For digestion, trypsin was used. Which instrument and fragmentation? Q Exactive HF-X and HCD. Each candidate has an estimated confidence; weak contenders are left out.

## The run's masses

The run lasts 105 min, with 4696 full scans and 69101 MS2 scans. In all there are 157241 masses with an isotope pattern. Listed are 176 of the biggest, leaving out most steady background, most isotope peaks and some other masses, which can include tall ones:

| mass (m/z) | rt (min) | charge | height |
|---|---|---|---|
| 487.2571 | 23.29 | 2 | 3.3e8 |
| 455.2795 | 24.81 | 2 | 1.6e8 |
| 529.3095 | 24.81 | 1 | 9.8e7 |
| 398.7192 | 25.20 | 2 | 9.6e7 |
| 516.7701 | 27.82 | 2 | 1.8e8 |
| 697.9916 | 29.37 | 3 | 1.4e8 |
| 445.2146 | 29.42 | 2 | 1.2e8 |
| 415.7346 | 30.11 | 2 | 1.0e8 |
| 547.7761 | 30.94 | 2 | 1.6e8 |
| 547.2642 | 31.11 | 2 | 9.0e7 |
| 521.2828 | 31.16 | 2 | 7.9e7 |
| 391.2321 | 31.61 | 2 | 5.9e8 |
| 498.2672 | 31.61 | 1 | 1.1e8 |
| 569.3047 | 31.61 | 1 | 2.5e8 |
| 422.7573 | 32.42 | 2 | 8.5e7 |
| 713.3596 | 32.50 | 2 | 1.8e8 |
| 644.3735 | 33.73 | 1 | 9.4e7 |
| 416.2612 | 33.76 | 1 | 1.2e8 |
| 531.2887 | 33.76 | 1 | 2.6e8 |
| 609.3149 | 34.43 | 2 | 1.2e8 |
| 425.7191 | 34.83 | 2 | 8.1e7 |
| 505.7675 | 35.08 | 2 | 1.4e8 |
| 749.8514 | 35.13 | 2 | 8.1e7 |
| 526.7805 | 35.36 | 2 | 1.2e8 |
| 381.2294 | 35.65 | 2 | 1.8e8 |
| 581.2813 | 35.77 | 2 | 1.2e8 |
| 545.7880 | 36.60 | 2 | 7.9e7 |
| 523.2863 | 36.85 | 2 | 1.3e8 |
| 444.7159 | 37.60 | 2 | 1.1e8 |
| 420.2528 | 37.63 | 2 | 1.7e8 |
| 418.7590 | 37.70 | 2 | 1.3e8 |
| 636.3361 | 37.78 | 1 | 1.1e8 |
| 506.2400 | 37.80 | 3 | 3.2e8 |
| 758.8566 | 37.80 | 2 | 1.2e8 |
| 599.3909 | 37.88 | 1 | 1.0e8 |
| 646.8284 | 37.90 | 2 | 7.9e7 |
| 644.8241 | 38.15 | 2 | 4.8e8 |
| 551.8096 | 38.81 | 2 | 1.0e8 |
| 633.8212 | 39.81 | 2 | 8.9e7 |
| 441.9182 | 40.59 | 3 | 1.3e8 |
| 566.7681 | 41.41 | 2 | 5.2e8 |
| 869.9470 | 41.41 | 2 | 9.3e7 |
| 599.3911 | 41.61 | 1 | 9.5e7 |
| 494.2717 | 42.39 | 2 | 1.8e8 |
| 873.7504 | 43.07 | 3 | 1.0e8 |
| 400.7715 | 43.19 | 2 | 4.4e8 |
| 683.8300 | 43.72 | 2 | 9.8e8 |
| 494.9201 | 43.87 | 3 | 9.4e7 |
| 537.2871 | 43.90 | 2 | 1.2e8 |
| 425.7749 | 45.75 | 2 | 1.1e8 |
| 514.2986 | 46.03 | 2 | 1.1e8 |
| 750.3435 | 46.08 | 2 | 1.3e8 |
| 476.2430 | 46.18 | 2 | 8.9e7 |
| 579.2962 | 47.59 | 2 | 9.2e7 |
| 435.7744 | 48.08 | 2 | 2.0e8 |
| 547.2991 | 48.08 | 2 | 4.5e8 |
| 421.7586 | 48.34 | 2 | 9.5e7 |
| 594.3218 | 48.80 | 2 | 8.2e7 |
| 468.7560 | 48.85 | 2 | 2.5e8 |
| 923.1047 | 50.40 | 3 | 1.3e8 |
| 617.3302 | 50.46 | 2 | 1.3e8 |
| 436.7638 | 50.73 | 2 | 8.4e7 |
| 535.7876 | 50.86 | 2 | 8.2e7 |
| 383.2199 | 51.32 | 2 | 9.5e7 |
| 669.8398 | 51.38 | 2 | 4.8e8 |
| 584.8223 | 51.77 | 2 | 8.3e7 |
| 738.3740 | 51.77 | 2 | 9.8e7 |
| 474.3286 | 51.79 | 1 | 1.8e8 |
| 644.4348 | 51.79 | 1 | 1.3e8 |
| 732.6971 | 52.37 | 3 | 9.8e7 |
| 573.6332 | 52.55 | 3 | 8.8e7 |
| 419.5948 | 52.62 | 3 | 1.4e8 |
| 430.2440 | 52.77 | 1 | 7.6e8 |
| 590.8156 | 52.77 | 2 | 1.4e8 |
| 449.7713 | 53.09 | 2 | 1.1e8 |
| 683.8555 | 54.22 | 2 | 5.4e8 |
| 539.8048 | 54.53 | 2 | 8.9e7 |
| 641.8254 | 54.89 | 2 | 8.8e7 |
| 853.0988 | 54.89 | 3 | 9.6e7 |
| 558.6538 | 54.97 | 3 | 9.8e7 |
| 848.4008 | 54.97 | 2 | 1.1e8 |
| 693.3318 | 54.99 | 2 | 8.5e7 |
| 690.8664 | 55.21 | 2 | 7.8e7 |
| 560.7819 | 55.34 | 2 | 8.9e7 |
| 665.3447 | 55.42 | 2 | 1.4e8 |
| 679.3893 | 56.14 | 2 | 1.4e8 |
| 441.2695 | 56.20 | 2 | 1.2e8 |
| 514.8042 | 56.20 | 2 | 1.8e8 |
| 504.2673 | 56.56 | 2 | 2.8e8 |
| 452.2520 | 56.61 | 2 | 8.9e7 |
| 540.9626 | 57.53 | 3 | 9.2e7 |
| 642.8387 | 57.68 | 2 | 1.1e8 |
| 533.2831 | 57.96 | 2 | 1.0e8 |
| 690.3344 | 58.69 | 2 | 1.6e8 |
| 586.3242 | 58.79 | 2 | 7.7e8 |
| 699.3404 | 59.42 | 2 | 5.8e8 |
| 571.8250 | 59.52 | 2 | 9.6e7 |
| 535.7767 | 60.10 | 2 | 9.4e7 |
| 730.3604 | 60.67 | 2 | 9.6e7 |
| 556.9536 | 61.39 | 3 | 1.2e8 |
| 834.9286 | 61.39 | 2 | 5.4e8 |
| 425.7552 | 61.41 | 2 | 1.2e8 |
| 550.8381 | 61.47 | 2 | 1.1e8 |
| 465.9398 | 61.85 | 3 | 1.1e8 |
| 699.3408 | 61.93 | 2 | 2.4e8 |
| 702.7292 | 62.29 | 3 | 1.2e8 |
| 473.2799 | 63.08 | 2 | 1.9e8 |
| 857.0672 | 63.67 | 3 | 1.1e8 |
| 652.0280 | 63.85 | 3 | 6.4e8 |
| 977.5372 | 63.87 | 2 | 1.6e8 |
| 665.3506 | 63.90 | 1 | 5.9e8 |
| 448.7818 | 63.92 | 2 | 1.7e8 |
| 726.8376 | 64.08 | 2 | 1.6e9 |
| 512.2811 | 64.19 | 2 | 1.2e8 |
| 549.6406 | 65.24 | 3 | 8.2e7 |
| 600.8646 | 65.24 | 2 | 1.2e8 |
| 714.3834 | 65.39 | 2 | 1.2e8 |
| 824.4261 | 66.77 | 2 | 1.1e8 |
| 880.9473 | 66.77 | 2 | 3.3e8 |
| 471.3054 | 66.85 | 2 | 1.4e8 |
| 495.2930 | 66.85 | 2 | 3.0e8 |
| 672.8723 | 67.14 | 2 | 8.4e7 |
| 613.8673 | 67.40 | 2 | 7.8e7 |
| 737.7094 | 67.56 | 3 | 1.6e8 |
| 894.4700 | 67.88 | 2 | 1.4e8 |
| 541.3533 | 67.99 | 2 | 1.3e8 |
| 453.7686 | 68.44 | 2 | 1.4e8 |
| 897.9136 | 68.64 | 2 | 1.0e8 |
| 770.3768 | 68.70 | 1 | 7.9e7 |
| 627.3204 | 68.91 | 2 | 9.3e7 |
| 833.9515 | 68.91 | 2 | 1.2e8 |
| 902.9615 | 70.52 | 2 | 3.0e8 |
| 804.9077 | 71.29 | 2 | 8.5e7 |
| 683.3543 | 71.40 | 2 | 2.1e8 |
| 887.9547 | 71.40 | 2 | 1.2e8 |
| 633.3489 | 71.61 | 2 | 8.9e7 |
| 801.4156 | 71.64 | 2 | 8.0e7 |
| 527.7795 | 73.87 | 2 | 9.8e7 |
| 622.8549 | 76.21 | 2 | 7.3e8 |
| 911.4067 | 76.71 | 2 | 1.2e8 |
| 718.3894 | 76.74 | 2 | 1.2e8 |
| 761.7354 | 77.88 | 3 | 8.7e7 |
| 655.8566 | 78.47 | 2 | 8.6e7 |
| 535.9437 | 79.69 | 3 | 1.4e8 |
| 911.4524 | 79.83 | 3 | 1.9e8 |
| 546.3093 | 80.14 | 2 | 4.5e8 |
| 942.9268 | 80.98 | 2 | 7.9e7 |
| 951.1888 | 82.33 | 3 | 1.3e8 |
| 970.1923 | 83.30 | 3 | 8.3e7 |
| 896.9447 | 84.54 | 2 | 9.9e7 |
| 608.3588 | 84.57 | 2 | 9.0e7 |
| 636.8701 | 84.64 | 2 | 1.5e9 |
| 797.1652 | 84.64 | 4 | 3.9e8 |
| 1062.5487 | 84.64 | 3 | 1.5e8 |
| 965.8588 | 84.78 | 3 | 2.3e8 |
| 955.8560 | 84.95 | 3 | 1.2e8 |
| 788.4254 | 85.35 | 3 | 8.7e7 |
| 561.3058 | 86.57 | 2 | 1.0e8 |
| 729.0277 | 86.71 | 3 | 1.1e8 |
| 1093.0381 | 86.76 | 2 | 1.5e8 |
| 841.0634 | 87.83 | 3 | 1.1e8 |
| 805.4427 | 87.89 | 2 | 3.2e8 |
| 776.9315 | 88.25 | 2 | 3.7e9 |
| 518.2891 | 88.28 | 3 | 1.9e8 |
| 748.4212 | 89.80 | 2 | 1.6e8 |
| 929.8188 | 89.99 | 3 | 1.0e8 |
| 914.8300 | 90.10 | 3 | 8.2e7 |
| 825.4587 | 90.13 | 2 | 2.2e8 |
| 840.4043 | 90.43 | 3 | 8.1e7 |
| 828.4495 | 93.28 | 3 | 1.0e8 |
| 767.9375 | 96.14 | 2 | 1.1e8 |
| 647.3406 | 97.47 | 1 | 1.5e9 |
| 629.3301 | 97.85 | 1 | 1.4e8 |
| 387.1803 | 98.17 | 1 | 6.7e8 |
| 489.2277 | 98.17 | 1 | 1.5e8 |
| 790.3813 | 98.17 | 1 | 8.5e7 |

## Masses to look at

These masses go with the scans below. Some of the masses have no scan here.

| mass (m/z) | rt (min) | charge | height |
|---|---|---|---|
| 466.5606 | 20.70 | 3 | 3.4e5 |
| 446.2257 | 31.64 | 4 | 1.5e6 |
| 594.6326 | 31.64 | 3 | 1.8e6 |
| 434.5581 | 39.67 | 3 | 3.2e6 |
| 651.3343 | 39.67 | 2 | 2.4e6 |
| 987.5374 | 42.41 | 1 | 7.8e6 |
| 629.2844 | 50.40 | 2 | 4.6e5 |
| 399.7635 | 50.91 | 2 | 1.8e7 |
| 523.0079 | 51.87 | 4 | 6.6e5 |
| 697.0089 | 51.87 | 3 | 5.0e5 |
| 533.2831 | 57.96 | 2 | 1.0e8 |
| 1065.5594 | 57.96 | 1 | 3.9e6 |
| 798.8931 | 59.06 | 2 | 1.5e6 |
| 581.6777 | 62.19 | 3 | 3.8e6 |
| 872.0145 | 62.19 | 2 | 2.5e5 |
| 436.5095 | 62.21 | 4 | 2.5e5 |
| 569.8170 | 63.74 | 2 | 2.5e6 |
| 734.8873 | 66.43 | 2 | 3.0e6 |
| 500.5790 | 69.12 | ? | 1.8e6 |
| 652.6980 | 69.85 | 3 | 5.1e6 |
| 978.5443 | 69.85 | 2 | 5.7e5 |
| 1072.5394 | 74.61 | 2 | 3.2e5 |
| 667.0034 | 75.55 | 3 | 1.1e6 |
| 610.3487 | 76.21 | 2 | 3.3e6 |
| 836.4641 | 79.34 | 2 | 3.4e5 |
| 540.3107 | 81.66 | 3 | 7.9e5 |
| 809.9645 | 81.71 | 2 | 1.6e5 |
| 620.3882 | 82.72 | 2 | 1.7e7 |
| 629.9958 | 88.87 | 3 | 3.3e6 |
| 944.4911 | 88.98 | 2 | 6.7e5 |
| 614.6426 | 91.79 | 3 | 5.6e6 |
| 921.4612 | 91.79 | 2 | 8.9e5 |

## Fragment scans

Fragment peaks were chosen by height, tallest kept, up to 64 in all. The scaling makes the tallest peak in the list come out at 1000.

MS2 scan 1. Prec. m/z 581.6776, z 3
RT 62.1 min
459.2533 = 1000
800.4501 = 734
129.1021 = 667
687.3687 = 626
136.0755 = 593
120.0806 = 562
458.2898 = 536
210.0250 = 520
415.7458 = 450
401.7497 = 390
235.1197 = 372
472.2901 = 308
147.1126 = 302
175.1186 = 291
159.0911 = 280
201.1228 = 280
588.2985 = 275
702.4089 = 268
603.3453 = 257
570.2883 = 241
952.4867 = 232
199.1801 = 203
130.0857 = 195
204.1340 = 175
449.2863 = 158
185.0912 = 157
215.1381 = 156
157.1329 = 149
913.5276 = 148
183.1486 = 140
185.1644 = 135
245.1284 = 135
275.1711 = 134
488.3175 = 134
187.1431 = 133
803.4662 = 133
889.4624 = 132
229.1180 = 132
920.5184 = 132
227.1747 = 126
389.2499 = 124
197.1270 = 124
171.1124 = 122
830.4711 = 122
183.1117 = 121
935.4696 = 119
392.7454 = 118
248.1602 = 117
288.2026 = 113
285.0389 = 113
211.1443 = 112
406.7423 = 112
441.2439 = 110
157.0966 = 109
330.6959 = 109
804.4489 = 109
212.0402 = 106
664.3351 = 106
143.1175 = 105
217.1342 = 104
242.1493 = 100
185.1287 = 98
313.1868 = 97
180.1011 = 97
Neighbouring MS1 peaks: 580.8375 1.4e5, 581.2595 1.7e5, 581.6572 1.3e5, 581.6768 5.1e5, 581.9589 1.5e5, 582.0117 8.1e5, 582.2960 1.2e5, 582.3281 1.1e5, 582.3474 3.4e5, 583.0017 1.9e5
Annotated peaks:
y1 147.1126
y2 204.1340
y3 275.1711
y5 459.2533
y6 588.2985
y7 687.3687
y8 800.4501
y9 913.5276
b2 235.1197
b6++ 330.6959
b8++ 415.7458
b9++ 472.2901
y1-H2O 129.1021
y1-NH3 130.0857
y5-H2O 441.2439
y6-H2O 570.2883
b8-H2O++ 406.7423
internal-PSK 313.1868
Ranking:
- HPSKPLGLILVEPSAGK (secure)

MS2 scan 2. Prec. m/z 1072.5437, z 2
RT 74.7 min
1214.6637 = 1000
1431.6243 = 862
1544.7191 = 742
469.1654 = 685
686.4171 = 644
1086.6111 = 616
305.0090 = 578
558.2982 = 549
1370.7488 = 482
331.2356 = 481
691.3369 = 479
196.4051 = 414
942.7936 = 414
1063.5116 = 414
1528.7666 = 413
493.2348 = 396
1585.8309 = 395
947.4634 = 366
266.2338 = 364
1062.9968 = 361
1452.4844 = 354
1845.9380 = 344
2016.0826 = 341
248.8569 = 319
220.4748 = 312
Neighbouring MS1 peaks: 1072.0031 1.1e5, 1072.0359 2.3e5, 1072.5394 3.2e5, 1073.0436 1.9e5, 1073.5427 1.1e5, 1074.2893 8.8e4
Annotated peaks:
y3 331.2356
y6 686.4171
y10 1086.6111
y11 1214.6637
y13 1370.7488
y16 1585.8309
precursor-NH3++ 1063.5116
Ranking:
- YSYGSGGTGVQDSVVNQLLAK as its M+1 isotope (probable)

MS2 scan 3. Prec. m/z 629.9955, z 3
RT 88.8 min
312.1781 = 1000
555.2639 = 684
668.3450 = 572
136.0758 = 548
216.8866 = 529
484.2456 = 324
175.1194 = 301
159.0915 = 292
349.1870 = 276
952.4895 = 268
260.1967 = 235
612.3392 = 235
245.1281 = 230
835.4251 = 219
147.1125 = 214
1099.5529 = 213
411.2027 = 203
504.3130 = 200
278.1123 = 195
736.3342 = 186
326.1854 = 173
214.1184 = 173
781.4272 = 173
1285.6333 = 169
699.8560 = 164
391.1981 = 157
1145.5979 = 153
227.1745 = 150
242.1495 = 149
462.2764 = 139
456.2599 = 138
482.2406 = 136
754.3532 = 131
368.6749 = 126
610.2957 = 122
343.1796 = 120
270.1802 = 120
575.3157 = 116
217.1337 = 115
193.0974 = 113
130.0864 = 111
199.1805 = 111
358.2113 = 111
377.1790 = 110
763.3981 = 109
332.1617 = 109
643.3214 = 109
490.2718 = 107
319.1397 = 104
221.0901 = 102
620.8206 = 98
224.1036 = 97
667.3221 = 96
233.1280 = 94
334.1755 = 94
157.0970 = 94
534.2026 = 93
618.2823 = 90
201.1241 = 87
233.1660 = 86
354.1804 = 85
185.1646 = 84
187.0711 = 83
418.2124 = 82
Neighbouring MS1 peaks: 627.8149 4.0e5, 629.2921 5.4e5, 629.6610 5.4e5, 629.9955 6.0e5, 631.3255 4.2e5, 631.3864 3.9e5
Annotated peaks:
y1 175.1194
y2 312.1781
y5 555.2639
y6 668.3450
y7 781.4272
y9 952.4895
y10 1099.5529
y12 1285.6333
y12++ 643.3214
y13++ 699.8560
b2 157.0970
b3 214.1184
b4 377.1790
b5 490.2718
a4 349.1870
internal-IAG 242.1495
internal-GGY 278.1123
internal-FGN 319.1397
internal-GYI 334.1755
internal-GGYI 391.1981
immonium Y 136.0758
Ranking:
- VGGYILGEFGNLIAGDHR (secure)

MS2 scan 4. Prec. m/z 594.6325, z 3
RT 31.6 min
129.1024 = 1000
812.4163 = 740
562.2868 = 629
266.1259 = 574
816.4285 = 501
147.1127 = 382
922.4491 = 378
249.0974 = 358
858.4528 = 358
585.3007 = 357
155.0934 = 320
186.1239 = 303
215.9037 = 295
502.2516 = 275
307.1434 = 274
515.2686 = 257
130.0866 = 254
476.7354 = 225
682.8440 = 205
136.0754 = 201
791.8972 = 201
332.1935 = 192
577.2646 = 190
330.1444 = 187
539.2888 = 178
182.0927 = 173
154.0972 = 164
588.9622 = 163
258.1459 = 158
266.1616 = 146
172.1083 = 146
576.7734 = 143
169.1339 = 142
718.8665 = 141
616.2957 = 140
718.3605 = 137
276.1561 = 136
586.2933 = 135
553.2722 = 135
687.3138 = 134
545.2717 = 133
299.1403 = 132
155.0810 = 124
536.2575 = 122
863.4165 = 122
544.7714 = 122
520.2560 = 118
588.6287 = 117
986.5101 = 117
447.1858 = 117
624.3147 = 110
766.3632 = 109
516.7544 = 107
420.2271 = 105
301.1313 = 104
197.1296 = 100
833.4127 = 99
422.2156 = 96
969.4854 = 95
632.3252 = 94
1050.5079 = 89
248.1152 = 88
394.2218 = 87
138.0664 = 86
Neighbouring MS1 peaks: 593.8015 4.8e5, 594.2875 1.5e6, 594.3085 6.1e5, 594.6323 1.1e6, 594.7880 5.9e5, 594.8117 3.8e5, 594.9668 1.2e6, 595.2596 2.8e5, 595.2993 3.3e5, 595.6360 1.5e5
Annotated peaks:
y1 147.1127
y2 276.1561
y4 502.2516
y5 616.2957
y7 812.4163
y9++ 539.2888
y11++ 632.3252
y12++ 682.8440
y13++ 718.3605
y14++ 791.8972
y1-H2O 129.1024
y1-NH3 130.0866
y2-H2O 258.1459
b2-H2O 182.0927
b3-NH3 330.1444
b7-H2O 687.3138
b9-H2O++ 476.7354
b10-NH3 1050.5079
a2 172.1083
precursor-H2O+++ 588.6287
precursor-NH3+++ 588.9622
y13++ iso1 718.8665
Ranking:
- QAFATADHKPVNPEEK (secure)

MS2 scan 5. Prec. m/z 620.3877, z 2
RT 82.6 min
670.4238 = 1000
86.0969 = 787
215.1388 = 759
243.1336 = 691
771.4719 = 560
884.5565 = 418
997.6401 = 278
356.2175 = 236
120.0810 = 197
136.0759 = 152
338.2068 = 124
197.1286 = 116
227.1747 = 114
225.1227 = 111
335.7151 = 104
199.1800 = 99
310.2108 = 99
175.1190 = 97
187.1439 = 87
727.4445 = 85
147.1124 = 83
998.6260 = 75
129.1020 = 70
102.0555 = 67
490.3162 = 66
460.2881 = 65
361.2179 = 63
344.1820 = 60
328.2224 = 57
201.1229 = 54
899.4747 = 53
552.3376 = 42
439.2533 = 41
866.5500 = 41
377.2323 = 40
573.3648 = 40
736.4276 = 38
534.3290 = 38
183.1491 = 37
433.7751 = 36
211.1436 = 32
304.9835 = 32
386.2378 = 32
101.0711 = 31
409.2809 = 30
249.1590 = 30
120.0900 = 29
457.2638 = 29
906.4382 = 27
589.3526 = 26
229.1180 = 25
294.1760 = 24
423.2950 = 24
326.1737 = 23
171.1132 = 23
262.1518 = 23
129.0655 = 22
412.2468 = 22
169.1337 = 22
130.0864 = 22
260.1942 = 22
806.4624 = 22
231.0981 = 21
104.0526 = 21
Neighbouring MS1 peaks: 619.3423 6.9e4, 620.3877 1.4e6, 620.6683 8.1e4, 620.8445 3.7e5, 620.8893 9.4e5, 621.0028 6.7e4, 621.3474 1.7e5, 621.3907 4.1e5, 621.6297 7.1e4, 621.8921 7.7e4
Annotated peaks:
y1 175.1190
y2 262.1518
y3 361.2179
y4 460.2881
y6 670.4238
y6++ 335.7151
y7 771.4719
y7++ 386.2378
y8 884.5565
y9 997.6401
b2 243.1336
b3 356.2175
y7-H2O++ 377.2323
y8-H2O 866.5500
y8-H2O++ 433.7751
y9-H2O++ 490.3162
b2-H2O 225.1227
b3-H2O 338.2068
b5-H2O 552.3376
a1 102.0555
a2 215.1388
a3 328.2224
internal-PL-CO 183.1491
internal-LL-CO 199.1800
internal-PL 211.1436
internal-LL 227.1747
internal-PLV 310.2108
internal-PLVV 409.2809
immonium L/I 86.0969
Ranking:
- ELLLTPLVVSR (secure)

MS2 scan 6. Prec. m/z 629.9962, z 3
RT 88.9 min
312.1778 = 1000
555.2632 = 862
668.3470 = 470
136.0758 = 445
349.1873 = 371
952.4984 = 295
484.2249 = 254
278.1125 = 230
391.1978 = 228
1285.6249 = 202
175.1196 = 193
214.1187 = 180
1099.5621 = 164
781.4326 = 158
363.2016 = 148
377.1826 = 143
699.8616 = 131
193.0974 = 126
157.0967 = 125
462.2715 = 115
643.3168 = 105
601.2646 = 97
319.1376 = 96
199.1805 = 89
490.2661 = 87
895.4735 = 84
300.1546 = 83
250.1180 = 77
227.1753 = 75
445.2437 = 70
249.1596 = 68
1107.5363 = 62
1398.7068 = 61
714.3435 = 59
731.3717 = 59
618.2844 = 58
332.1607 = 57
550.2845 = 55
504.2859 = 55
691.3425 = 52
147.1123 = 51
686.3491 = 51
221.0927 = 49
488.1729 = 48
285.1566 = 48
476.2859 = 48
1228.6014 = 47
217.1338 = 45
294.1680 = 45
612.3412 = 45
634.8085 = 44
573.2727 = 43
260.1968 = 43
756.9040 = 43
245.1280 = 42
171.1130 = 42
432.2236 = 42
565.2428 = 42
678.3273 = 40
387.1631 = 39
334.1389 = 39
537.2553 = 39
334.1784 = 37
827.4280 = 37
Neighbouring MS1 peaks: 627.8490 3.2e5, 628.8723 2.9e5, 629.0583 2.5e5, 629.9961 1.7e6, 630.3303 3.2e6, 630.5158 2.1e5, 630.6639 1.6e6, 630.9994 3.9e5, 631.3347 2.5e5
The same precursor as scan 3 and at about the same time. The peaks in common include scan 3's y5, y6, y7, y9, y10, y12, y12++ and y13++.
Annotated peaks:
y1 175.1196
y2 312.1778
y4 484.2249
y5 555.2632
y6 668.3470
y7 781.4326
y8 895.4735
y9 952.4984
y10 1099.5621
y10++ 550.2845
y11 1228.6014
y12 1285.6249
y12++ 643.3168
y13 1398.7068
y13++ 699.8616
b2 157.0967
b3 214.1187
b4 377.1826
b5 490.2661
b11 1107.5363
y2-H2O 294.1680
y5-H2O 537.2553
y12-NH3++ 634.8085
y13-NH3++ 691.3425
a4 349.1873
a5 462.2715
internal-LG 171.1130
internal-GY-CO 193.0974
internal-IL-CO 199.1805
internal-GY 221.0927
internal-IL 227.1753
internal-GGY 278.1125
internal-GNL 285.1566
internal-LGE 300.1546
internal-FGN 319.1376
internal-GEF 334.1389
internal-GYI 334.1784
internal-GGYI 391.1978
internal-FGNL 432.2236
immonium Y 136.0758
Ranking:
- VGGYILGEFGNLIAGDHR (secure)

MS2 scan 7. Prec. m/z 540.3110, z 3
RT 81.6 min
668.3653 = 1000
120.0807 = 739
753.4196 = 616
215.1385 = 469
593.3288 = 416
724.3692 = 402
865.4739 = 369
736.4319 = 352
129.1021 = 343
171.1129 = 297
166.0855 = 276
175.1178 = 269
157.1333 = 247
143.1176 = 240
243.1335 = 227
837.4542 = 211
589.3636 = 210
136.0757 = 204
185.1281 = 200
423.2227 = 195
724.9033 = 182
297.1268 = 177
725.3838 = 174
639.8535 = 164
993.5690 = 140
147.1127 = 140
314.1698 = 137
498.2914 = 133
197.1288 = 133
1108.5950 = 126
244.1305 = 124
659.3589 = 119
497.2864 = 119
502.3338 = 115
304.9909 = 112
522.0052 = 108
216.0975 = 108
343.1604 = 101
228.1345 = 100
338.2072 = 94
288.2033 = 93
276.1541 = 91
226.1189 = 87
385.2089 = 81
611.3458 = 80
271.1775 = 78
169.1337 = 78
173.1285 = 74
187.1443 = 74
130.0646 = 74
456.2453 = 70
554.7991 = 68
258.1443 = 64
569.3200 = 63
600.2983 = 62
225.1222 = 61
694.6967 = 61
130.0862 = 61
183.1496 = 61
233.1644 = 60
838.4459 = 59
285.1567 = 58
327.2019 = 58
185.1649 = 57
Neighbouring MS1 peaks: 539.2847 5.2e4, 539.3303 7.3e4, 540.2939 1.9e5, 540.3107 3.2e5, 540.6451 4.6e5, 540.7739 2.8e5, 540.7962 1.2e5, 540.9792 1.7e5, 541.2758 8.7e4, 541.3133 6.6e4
Annotated peaks:
y1 175.1178
y2 288.2033
y4 502.3338
y5 589.3636
y6 736.4319
y7 865.4739
y8 993.5690
y8++ 497.2864
y9 1108.5950
y9++ 554.7991
y10++ 611.3458
y11++ 639.8535
y12++ 668.3653
y13++ 724.9033
y14++ 753.4196
b2 171.1129
y2-NH3 271.1775
y12-H2O++ 659.3589
a2 143.1176
internal-TI-CO 187.1443
internal-TI-H2O 197.1288
internal-TI 215.1385
internal-GIG 228.1345
internal-DK 244.1305
internal-KE 258.1443
internal-GIGG 285.1567
internal-GGLD 343.1604
immonium F 120.0807
Ranking:
- LGIGGLDKEFSTIIR (secure)

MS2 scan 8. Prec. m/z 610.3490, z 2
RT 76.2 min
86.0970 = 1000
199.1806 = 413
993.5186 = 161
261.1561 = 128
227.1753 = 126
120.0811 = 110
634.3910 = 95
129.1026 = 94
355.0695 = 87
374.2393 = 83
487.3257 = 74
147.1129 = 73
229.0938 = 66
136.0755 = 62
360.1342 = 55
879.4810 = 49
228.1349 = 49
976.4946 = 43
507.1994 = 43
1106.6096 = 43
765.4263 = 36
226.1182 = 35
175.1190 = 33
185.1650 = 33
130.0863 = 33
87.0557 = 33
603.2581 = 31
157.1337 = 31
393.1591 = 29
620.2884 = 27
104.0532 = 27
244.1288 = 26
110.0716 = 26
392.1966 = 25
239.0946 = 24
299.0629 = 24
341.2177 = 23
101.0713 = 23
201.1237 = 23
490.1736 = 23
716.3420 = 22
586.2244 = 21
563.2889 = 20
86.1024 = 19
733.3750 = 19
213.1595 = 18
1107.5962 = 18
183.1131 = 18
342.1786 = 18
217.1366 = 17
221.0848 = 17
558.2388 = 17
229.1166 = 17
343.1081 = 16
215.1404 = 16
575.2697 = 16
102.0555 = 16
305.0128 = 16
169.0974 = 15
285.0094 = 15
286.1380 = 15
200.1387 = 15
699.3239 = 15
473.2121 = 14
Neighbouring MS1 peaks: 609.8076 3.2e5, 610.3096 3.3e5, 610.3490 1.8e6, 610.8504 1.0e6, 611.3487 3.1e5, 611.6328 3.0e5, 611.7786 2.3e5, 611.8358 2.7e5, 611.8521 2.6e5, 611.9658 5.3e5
Annotated peaks:
y1 147.1129
y2 261.1561
y3 374.2393
y4 487.3257
y5 634.3910
y6 765.4263
y7 879.4810
y8 993.5186
y9 1106.6096
b2 227.1753
b3 341.2177
b6 733.3750
y1-H2O 129.1026
y1-NH3 130.0863
y2-NH3 244.1288
y8-NH3 976.4946
b6-NH3 716.3420
a2 199.1806
internal-LN-CO 200.1387
internal-LN 228.1349
internal-NN 229.0938
internal-LNN 342.1786
internal-NNM 360.1342
internal-NMF 393.1591
internal-NNMF 507.1994
immonium L/I 86.0970
immonium N 87.0557
immonium M 104.0532
immonium F 120.0811
Ranking:
- ILNNMFLLNK (secure)

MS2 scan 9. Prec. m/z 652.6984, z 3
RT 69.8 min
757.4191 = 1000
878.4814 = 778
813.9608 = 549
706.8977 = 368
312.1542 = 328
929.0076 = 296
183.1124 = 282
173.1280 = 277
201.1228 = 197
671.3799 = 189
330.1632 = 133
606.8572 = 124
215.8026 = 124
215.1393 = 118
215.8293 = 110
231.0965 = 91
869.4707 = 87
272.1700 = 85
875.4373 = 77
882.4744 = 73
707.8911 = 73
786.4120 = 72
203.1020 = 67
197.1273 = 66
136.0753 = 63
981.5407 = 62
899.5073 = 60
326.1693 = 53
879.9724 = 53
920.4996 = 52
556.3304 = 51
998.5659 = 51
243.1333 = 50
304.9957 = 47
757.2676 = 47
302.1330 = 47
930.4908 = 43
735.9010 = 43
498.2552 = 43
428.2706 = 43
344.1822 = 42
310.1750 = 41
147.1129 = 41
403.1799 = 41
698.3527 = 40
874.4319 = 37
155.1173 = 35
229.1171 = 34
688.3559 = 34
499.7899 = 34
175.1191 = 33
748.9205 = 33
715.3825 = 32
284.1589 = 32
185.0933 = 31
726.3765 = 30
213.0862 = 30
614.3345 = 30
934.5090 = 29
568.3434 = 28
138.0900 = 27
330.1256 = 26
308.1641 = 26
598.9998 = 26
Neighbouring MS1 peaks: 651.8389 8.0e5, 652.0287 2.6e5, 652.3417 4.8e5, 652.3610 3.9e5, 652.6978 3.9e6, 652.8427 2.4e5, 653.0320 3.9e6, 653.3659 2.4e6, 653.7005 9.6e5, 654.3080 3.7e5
Annotated peaks:
y1 175.1191
y2 272.1700
y3 428.2706
y5 614.3345
y6 715.3825
y7 786.4120
y8 899.5073
y9 998.5659
y9++ 499.7899
y10++ 556.3304
y11++ 606.8572
y12++ 671.3799
y13++ 706.8977
y14++ 757.4191
y15++ 813.9608
y16++ 878.4814
y17++ 929.0076
b2 201.1228
b3 330.1632
y6-NH3 698.3527
y8-NH3 882.4744
y9-NH3 981.5407
y16-H2O++ 869.4707
y17-NH3++ 920.4996
b2-H2O 183.1124
b3-H2O 312.1542
b7-H2O 726.3765
a2 173.1280
internal-IT-H2O 197.1273
internal-TE-CO 203.1020
internal-TE-H2O 213.0862
internal-IT 215.1393
internal-TE 231.0965
internal-EI 243.1333
internal-TAE 302.1330
internal-TEI-H2O 326.1693
internal-TEI 344.1822
internal-TAET 403.1799
Ranking:
- VTEITAETIVLATGERPR (secure)

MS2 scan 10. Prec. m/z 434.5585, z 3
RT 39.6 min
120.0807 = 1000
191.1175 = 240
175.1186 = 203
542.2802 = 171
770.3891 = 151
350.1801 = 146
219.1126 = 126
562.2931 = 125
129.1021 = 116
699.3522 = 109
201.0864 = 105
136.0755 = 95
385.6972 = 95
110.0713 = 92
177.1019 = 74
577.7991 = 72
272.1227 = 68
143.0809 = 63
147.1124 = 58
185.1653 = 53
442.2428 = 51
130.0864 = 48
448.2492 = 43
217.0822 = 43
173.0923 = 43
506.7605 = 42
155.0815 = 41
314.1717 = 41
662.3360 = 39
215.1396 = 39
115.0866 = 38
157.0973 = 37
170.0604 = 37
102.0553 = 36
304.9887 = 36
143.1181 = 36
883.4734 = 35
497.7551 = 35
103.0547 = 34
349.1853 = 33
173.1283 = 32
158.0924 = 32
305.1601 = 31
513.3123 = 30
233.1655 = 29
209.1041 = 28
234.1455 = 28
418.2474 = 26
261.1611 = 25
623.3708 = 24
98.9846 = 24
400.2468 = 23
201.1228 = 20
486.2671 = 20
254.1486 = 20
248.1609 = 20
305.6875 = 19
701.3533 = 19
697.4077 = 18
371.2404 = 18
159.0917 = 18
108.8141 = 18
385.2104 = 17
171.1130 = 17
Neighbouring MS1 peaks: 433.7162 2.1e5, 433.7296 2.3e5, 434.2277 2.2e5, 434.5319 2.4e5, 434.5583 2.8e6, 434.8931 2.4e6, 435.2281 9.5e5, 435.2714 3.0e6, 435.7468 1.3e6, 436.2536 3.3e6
Annotated peaks:
y1 175.1186
y3 349.1853
y4 448.2492
y5 562.2931
y6 699.3522
y6++ 350.1801
y7 770.3891
y7++ 385.6972
y8 883.4734
y8++ 442.2428
y9++ 506.7605
y10++ 542.2802
y11++ 577.7991
b2 219.1126
y1-NH3 158.0924
y9-H2O++ 497.7551
a2 191.1175
internal-AA-CO 115.0866
internal-AA 143.0809
internal-AE-CO 173.0923
internal-AE 201.0864
internal-AH 209.1041
internal-AAE 272.1227
internal-AEI 314.1717
internal-AAEI 385.2104
immonium E 102.0553
immonium H 110.0713
immonium F 120.0807
Ranking:
- FAAEIAHNVSSR (secure)

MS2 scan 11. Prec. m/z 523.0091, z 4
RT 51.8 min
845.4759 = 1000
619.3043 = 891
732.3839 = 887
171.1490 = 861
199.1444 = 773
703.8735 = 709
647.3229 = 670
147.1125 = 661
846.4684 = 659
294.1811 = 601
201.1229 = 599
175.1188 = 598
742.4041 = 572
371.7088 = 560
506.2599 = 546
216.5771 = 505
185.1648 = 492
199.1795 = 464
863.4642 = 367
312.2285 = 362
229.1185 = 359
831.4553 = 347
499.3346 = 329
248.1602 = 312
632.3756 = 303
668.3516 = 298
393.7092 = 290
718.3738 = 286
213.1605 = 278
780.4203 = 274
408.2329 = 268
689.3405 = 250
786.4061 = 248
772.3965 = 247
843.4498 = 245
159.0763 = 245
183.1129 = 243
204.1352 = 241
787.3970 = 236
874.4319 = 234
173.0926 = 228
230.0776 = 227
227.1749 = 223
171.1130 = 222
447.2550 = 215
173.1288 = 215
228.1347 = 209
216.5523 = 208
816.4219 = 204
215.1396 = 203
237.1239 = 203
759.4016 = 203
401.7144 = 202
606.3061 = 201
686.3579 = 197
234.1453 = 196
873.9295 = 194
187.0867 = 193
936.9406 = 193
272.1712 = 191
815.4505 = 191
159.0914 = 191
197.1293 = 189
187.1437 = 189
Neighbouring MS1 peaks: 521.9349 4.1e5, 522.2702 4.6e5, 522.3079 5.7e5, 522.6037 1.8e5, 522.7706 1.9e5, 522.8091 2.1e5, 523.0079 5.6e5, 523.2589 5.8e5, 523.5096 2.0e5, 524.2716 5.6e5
Annotated peaks:
y1 147.1125
y4 499.3346
y7 863.4642
y12++ 759.4016
y13++ 816.4219
y14++ 873.9295
b2 229.1185
y11-NH3++ 686.3579
a2 201.1229
y14++ iso1 874.4319
Ranking:
- IDNDNEQHFLSNYVRPK (probable)

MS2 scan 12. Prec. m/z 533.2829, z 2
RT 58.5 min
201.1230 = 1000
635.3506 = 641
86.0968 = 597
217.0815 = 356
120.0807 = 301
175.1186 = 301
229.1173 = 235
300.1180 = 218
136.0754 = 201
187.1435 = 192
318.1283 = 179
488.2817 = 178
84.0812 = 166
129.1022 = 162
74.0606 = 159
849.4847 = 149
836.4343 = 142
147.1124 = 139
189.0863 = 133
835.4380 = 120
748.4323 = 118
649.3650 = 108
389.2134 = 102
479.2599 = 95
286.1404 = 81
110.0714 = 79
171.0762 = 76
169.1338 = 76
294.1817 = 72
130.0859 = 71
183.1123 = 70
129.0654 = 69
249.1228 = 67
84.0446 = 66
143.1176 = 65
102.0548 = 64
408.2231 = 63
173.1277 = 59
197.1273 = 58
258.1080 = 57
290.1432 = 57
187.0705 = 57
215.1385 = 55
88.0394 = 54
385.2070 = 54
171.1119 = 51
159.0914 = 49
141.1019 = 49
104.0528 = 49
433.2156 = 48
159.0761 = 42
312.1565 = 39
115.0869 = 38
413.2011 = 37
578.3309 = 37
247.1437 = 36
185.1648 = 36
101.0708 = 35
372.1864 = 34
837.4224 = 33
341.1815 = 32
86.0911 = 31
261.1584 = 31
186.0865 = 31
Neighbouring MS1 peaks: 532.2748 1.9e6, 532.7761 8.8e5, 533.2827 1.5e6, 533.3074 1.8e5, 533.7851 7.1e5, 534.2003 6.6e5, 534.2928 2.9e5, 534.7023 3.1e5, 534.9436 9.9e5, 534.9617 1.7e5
Annotated peaks:
y1 175.1186
y2 290.1432
y3 389.2134
y4 488.2817
y5 635.3506
y6 748.4323
y7 849.4847
b2 217.0815
b3 318.1283
y3-NH3 372.1864
b3-H2O 300.1180
b4-H2O 413.2011
a1 74.0606
a2 189.0863
internal-TI-CO 187.1435
internal-TI-H2O 197.1273
internal-TI 215.1385
internal-FV 247.1437
internal-IF 261.1584
immonium L/I 86.0968
immonium D 88.0394
immonium F 120.0807
Ranking:
- TDTIFVVDR (secure)

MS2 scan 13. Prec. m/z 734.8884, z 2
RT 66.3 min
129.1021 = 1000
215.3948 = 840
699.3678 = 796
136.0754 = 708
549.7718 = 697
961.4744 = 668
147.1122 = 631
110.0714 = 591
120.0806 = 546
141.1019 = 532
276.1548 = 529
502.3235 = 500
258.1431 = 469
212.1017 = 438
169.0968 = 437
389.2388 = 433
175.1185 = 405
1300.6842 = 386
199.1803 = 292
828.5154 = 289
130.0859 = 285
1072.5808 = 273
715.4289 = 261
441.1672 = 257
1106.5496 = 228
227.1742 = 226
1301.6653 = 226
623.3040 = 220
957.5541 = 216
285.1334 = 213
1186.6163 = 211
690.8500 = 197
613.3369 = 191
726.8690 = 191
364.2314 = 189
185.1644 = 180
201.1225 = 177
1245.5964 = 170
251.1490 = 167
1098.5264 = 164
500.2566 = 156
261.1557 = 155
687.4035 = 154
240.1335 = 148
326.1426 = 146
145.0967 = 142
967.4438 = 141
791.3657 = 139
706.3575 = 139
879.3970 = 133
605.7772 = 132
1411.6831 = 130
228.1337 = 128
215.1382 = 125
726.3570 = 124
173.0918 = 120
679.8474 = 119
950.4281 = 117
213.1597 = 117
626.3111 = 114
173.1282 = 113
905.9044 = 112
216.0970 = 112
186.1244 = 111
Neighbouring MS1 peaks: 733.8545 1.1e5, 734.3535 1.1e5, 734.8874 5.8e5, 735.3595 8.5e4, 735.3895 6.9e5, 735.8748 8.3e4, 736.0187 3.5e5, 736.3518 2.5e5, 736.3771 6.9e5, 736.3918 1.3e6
Annotated peaks: no ion series assigned
Ranking: no reliable match

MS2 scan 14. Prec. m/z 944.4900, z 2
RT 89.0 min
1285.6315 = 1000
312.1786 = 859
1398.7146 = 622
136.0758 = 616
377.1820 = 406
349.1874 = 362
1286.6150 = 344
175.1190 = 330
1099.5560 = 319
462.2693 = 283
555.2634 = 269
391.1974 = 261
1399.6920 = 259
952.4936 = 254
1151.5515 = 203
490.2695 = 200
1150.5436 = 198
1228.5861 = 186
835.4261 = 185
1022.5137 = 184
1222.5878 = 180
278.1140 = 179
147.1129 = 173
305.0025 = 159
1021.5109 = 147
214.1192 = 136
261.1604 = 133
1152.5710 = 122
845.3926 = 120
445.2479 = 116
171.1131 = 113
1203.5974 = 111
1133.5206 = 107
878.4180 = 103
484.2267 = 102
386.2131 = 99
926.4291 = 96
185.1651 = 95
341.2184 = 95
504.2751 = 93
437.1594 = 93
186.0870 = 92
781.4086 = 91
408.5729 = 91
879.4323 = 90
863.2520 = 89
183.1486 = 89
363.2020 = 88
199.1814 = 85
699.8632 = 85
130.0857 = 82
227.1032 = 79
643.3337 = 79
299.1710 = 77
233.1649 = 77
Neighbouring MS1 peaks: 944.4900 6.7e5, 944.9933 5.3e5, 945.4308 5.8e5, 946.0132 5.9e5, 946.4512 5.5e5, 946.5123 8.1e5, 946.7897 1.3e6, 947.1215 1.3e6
Same neutral mass as scan 3, in a different charge state and at about the same time. Shared peaks include scan 3's b5, y1, y2, y5, y9, y10, y12 and y13++.
Annotated peaks:
y1 175.1190
y2 312.1786
y4 484.2267
y5 555.2634
y9 952.4936
y10 1099.5560
y12 1285.6315
y13 1398.7146
y13++ 699.8632
b3 214.1192
b4 377.1820
b5 490.2695
b12-NH3 1203.5974
a4 349.1874
a5 462.2693
internal-LG 171.1131
internal-GGY 278.1140
internal-NLI 341.2184
internal-GGYI 391.1974
immonium Y 136.0758
Ranking:
- VGGYILGEFGNLIAGDHR (secure)

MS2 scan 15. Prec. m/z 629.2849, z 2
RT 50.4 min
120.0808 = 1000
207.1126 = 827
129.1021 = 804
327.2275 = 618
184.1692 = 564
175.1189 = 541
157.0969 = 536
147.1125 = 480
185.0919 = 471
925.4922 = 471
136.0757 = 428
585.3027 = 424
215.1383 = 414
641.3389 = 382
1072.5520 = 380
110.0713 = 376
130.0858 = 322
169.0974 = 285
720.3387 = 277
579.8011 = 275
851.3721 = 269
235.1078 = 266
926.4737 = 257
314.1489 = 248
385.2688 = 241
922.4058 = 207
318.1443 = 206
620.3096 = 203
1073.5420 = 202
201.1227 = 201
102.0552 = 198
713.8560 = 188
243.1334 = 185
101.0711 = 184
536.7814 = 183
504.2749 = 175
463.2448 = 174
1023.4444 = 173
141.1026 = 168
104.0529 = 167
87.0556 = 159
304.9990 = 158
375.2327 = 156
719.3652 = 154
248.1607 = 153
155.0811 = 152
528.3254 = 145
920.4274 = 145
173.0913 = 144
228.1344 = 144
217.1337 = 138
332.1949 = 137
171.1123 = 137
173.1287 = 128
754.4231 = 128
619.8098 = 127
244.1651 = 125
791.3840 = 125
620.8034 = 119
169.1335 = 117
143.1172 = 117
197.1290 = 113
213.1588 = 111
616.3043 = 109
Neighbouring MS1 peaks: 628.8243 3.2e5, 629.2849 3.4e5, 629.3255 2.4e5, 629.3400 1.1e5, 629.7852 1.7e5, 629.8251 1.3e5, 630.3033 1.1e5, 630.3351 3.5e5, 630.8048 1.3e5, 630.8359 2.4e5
Annotated peaks:
y1 147.1125
y3 332.1949
y6 720.3387
y7 851.3721
y8 922.4058
y9 1023.4444
b2 235.1078
y1-H2O 129.1021
y1-NH3 130.0858
y2-NH3 201.1227
b3-H2O 318.1443
a2 207.1126
immonium N 87.0556
immonium M 104.0529
immonium F 120.0808
Ranking:
- SFTAMC[Carbamidomethyl]DINAK (probable)

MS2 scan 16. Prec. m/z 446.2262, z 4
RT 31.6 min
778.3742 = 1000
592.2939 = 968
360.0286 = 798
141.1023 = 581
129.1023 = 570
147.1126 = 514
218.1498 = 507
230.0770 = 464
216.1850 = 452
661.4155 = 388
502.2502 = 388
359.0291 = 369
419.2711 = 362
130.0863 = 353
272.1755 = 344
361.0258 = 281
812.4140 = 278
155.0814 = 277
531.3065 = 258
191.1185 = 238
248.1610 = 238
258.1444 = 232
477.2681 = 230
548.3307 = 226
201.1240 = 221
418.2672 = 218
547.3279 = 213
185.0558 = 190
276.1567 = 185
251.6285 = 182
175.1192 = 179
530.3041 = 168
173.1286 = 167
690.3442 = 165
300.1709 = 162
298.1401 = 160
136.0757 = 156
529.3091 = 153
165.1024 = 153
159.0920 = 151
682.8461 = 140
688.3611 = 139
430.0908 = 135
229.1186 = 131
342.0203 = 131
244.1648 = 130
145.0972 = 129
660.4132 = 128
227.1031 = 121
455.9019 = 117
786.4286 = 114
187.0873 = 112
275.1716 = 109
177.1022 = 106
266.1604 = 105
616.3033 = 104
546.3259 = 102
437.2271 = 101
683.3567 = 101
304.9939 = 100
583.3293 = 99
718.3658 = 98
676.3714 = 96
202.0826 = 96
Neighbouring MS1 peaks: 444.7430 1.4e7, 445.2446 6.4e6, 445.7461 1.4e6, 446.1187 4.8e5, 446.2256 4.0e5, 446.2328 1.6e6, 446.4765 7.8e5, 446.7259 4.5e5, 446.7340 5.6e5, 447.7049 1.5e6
Same neutral mass as scan 4, at another charge and at about the same time. Shared peaks include that scan's y1, y2, y4, y5, y7, y12++ and y13++.
Annotated peaks:
y1 147.1126
y2 276.1567
y4 502.2502
y4++ 251.6285
y5 616.3033
y7 812.4140
y12++ 682.8461
y13++ 718.3658
y1-H2O 129.1023
y1-NH3 130.0863
y2-H2O 258.1444
Ranking:
- QAFATADHKPVNPEEK (probable)

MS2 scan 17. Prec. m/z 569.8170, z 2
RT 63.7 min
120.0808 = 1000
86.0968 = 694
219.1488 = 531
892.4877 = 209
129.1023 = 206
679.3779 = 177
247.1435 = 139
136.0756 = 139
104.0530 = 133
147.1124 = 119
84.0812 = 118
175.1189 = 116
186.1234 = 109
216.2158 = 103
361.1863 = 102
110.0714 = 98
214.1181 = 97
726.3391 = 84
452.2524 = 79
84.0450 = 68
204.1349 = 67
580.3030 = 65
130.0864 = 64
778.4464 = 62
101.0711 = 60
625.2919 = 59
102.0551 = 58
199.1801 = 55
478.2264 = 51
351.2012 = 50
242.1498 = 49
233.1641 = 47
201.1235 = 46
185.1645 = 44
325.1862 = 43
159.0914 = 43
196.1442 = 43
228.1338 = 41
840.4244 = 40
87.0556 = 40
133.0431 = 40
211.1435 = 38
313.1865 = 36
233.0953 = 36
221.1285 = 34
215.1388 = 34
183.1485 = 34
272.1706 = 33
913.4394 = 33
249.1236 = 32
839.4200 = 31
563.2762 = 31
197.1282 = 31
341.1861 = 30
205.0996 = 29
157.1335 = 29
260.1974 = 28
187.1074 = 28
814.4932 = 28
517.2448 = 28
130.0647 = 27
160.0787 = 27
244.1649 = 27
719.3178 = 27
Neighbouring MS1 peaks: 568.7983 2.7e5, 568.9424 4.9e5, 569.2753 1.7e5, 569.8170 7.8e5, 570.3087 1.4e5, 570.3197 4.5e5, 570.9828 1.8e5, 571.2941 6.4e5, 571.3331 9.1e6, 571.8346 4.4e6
Annotated peaks:
y1 147.1124
y2 204.1349
y3 351.2012
y4 452.2524
y5 580.3030
y6 679.3779
y7 778.4464
y8 892.4877
b2 247.1435
b3 361.1863
y1-H2O 129.1023
y1-NH3 130.0864
y2-H2O 186.1234
y2-NH3 187.1074
y5-NH3 563.2762
a2 219.1488
internal-VN 214.1181
internal-TF-CO 221.1285
internal-VQ 228.1338
internal-TF 249.1236
internal-VNV 313.1865
immonium Q-NH3 84.0450
immonium K-NH3 84.0812
immonium N 87.0556
immonium Q 101.0711
immonium F 120.0808
Ranking:
- FVNVVQTFGK (secure)

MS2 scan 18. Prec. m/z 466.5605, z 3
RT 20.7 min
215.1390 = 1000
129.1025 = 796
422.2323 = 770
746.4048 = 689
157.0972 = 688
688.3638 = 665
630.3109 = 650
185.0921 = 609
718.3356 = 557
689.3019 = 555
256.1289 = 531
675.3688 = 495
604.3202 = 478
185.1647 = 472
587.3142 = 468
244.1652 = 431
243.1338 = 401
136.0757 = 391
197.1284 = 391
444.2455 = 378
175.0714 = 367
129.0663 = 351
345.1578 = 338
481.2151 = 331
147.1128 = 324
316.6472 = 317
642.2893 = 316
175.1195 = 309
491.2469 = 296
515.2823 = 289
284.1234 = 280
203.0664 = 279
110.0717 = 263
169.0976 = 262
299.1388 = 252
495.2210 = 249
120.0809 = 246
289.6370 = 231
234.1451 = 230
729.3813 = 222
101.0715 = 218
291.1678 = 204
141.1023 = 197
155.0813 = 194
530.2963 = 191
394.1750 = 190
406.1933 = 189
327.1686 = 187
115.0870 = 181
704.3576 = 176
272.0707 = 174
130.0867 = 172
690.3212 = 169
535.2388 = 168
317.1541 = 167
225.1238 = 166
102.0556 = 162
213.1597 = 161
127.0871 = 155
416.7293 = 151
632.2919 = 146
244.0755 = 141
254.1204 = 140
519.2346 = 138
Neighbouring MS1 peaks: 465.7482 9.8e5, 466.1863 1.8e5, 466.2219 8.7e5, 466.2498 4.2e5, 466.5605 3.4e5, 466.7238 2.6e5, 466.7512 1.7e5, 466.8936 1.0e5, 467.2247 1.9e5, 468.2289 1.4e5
Annotated peaks:
y1 147.1128
y2 244.1652
y5 530.2963
y6 587.3142
y7 688.3638
b5 481.2151
b6++ 289.6370
y1-H2O 129.1025
y1-NH3 130.0867
immonium Q 101.0715
immonium H 110.0717
Ranking:
- SGHQAPMTGGTQPK as its M+1 isotope (secure)

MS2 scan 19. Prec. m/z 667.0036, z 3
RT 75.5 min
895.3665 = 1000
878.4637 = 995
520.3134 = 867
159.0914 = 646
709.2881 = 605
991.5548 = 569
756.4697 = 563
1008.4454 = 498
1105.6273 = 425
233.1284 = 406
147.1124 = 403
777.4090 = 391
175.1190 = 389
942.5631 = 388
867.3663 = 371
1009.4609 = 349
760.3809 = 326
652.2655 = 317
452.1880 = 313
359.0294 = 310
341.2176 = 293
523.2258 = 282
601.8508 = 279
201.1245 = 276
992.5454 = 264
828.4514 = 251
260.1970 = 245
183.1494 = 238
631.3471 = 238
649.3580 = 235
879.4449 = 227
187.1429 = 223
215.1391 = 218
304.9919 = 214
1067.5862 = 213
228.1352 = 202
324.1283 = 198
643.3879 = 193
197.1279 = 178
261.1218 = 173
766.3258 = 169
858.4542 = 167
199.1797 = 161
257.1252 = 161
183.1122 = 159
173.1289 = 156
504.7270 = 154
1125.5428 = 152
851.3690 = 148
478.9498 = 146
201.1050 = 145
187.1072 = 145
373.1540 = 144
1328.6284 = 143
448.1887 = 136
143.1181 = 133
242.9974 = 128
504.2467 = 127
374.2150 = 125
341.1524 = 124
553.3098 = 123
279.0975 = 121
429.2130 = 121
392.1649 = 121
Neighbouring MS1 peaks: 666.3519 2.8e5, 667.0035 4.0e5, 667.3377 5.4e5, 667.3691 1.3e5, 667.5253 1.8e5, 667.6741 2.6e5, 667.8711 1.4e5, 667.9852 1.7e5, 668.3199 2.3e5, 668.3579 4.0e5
Annotated peaks:
y1 147.1124
y2 260.1970
y4 520.3134
y5 649.3580
y6 777.4090
y7 878.4637
y8 991.5548
b3 324.1283
b4 452.1880
b5 523.2258
b6 652.2655
b7 709.2881
b8 895.3665
b8++ 448.1887
b9 1008.4454
b9++ 504.7270
y5-H2O 631.3471
y6-NH3 760.3809
a8 867.3663
internal-LT-CO 187.1429
internal-LT-H2O 197.1279
internal-LT 215.1391
internal-PY-CO 233.1284
internal-PY 261.1218
immonium W 159.0914
Ranking:
- DAHQAEGWLLTQEPYLK (secure)

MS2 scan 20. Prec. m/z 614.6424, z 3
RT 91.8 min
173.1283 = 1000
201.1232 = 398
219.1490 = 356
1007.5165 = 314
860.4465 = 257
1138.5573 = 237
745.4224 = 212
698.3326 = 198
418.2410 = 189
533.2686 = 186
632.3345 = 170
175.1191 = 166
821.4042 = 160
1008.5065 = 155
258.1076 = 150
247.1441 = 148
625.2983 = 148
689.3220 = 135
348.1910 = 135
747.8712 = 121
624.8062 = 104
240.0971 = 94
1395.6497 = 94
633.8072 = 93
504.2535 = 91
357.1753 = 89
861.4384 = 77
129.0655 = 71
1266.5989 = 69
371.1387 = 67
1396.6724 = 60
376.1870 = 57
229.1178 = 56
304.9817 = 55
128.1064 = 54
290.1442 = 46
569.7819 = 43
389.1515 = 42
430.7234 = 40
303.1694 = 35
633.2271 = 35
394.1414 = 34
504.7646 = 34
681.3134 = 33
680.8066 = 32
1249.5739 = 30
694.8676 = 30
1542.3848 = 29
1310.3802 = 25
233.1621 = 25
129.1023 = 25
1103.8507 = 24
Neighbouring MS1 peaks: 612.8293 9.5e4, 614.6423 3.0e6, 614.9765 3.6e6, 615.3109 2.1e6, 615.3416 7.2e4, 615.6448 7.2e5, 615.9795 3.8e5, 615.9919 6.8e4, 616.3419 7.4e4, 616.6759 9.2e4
Annotated peaks:
y1 175.1191
y2 290.1442
y3 418.2410
y4 533.2686
y5 632.3345
y6 745.4224
y7 860.4465
y7++ 430.7234
y8 1007.5165
y8++ 504.2535
y9 1138.5573
y9++ 569.7819
y10 1266.5989
y10++ 633.8072
y11 1395.6497
y11++ 698.3326
y12++ 747.8712
y13++ 821.4042
b2 201.1232
b3 348.1910
y10-NH3 1249.5739
y10-H2O++ 624.8062
y10-NH3++ 625.2983
y11-H2O++ 689.3220
a2 173.1283
internal-FV-CO 219.1490
internal-VE 229.1178
internal-EQ-H2O 240.0971
internal-FV 247.1441
internal-EQ 258.1076
internal-VEQ 357.1753
internal-EQM-H2O 371.1387
internal-FVE 376.1870
internal-EQM 389.1515
internal-MFD 394.1414
Ranking:
- SLFVEQMFDLVDKDR (secure)

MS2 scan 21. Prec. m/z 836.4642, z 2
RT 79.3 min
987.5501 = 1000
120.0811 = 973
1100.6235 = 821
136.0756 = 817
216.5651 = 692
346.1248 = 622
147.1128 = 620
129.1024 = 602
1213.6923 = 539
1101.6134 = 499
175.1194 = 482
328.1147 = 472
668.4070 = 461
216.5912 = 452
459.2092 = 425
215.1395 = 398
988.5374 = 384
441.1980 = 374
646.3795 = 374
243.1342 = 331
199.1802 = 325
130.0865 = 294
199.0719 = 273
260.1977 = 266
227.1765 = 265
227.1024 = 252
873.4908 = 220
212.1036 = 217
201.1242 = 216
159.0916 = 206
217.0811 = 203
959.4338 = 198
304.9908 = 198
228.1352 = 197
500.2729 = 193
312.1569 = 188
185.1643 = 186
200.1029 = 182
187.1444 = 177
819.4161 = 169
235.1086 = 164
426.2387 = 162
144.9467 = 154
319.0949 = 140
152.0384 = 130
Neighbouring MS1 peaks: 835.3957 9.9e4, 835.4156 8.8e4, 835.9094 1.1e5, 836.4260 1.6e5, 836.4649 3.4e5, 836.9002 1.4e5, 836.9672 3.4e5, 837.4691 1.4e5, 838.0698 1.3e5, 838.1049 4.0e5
Annotated peaks:
y1 147.1128
y2 260.1977
y6 646.3795
y8 873.4908
y9 987.5501
y10 1100.6235
b2 217.0811
b3 346.1248
b4 459.2092
y1-H2O 129.1024
y1-NH3 130.0865
b2-H2O 199.0719
b3-H2O 328.1147
b4-H2O 441.1980
Ranking:
- ESELLINNLGETVIK (secure)

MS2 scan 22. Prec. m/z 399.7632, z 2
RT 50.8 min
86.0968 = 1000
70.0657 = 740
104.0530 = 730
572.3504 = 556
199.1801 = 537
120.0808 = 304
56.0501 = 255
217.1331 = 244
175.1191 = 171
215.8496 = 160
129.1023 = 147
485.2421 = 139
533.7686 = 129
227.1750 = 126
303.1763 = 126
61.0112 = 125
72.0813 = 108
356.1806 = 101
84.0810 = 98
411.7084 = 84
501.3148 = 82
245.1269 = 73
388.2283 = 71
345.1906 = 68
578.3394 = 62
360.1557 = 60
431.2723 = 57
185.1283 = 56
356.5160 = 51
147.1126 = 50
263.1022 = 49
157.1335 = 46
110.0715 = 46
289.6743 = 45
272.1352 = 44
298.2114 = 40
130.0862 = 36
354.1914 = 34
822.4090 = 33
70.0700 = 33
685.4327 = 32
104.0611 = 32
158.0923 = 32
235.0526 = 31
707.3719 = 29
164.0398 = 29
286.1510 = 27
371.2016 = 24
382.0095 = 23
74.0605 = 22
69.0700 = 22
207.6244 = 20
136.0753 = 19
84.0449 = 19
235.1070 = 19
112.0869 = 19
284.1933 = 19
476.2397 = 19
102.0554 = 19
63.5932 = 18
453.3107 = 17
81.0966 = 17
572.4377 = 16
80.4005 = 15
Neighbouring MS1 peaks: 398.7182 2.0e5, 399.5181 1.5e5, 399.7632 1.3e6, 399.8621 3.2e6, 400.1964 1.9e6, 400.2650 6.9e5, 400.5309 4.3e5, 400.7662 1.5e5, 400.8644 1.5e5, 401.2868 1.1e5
Annotated peaks: no ion series assigned
Ranking: no peptide assigned

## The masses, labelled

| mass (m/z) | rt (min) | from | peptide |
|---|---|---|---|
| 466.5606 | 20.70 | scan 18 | SGHQAPMTGGTQPK as its M+1 isotope |
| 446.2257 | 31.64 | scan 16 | QAFATADHKPVNPEEK |
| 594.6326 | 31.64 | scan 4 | QAFATADHKPVNPEEK |
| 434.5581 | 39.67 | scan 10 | FAAEIAHNVSSR |
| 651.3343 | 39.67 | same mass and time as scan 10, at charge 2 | FAAEIAHNVSSR |
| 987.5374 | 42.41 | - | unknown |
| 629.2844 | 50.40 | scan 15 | SFTAMC[Carbamidomethyl]DINAK |
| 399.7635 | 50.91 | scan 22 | unknown |
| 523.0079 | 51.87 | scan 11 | IDNDNEQHFLSNYVRPK |
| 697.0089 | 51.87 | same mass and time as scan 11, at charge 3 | IDNDNEQHFLSNYVRPK |
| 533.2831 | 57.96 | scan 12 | TDTIFVVDR |
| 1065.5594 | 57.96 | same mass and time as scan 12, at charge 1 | TDTIFVVDR |
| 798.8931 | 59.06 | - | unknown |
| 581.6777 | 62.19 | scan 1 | HPSKPLGLILVEPSAGK |
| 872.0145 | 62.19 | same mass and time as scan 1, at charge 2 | HPSKPLGLILVEPSAGK |
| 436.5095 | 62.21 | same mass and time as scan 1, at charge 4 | HPSKPLGLILVEPSAGK |
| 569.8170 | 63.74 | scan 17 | FVNVVQTFGK |
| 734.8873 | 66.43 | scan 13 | unknown |
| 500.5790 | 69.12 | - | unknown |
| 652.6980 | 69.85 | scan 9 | VTEITAETIVLATGERPR |
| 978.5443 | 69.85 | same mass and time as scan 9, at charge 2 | VTEITAETIVLATGERPR |
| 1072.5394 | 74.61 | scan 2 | YSYGSGGTGVQDSVVNQLLAK as its M+1 isotope |
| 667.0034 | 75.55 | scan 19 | DAHQAEGWLLTQEPYLK |
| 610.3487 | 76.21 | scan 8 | ILNNMFLLNK |
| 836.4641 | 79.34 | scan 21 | ESELLINNLGETVIK |
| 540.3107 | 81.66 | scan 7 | LGIGGLDKEFSTIIR |
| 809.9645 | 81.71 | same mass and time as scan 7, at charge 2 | LGIGGLDKEFSTIIR |
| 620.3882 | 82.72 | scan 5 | ELLLTPLVVSR |
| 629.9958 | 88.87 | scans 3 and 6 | VGGYILGEFGNLIAGDHR |
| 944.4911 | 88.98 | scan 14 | VGGYILGEFGNLIAGDHR |
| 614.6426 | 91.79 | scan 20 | SLFVEQMFDLVDKDR |
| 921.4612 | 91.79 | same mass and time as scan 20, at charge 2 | SLFVEQMFDLVDKDR |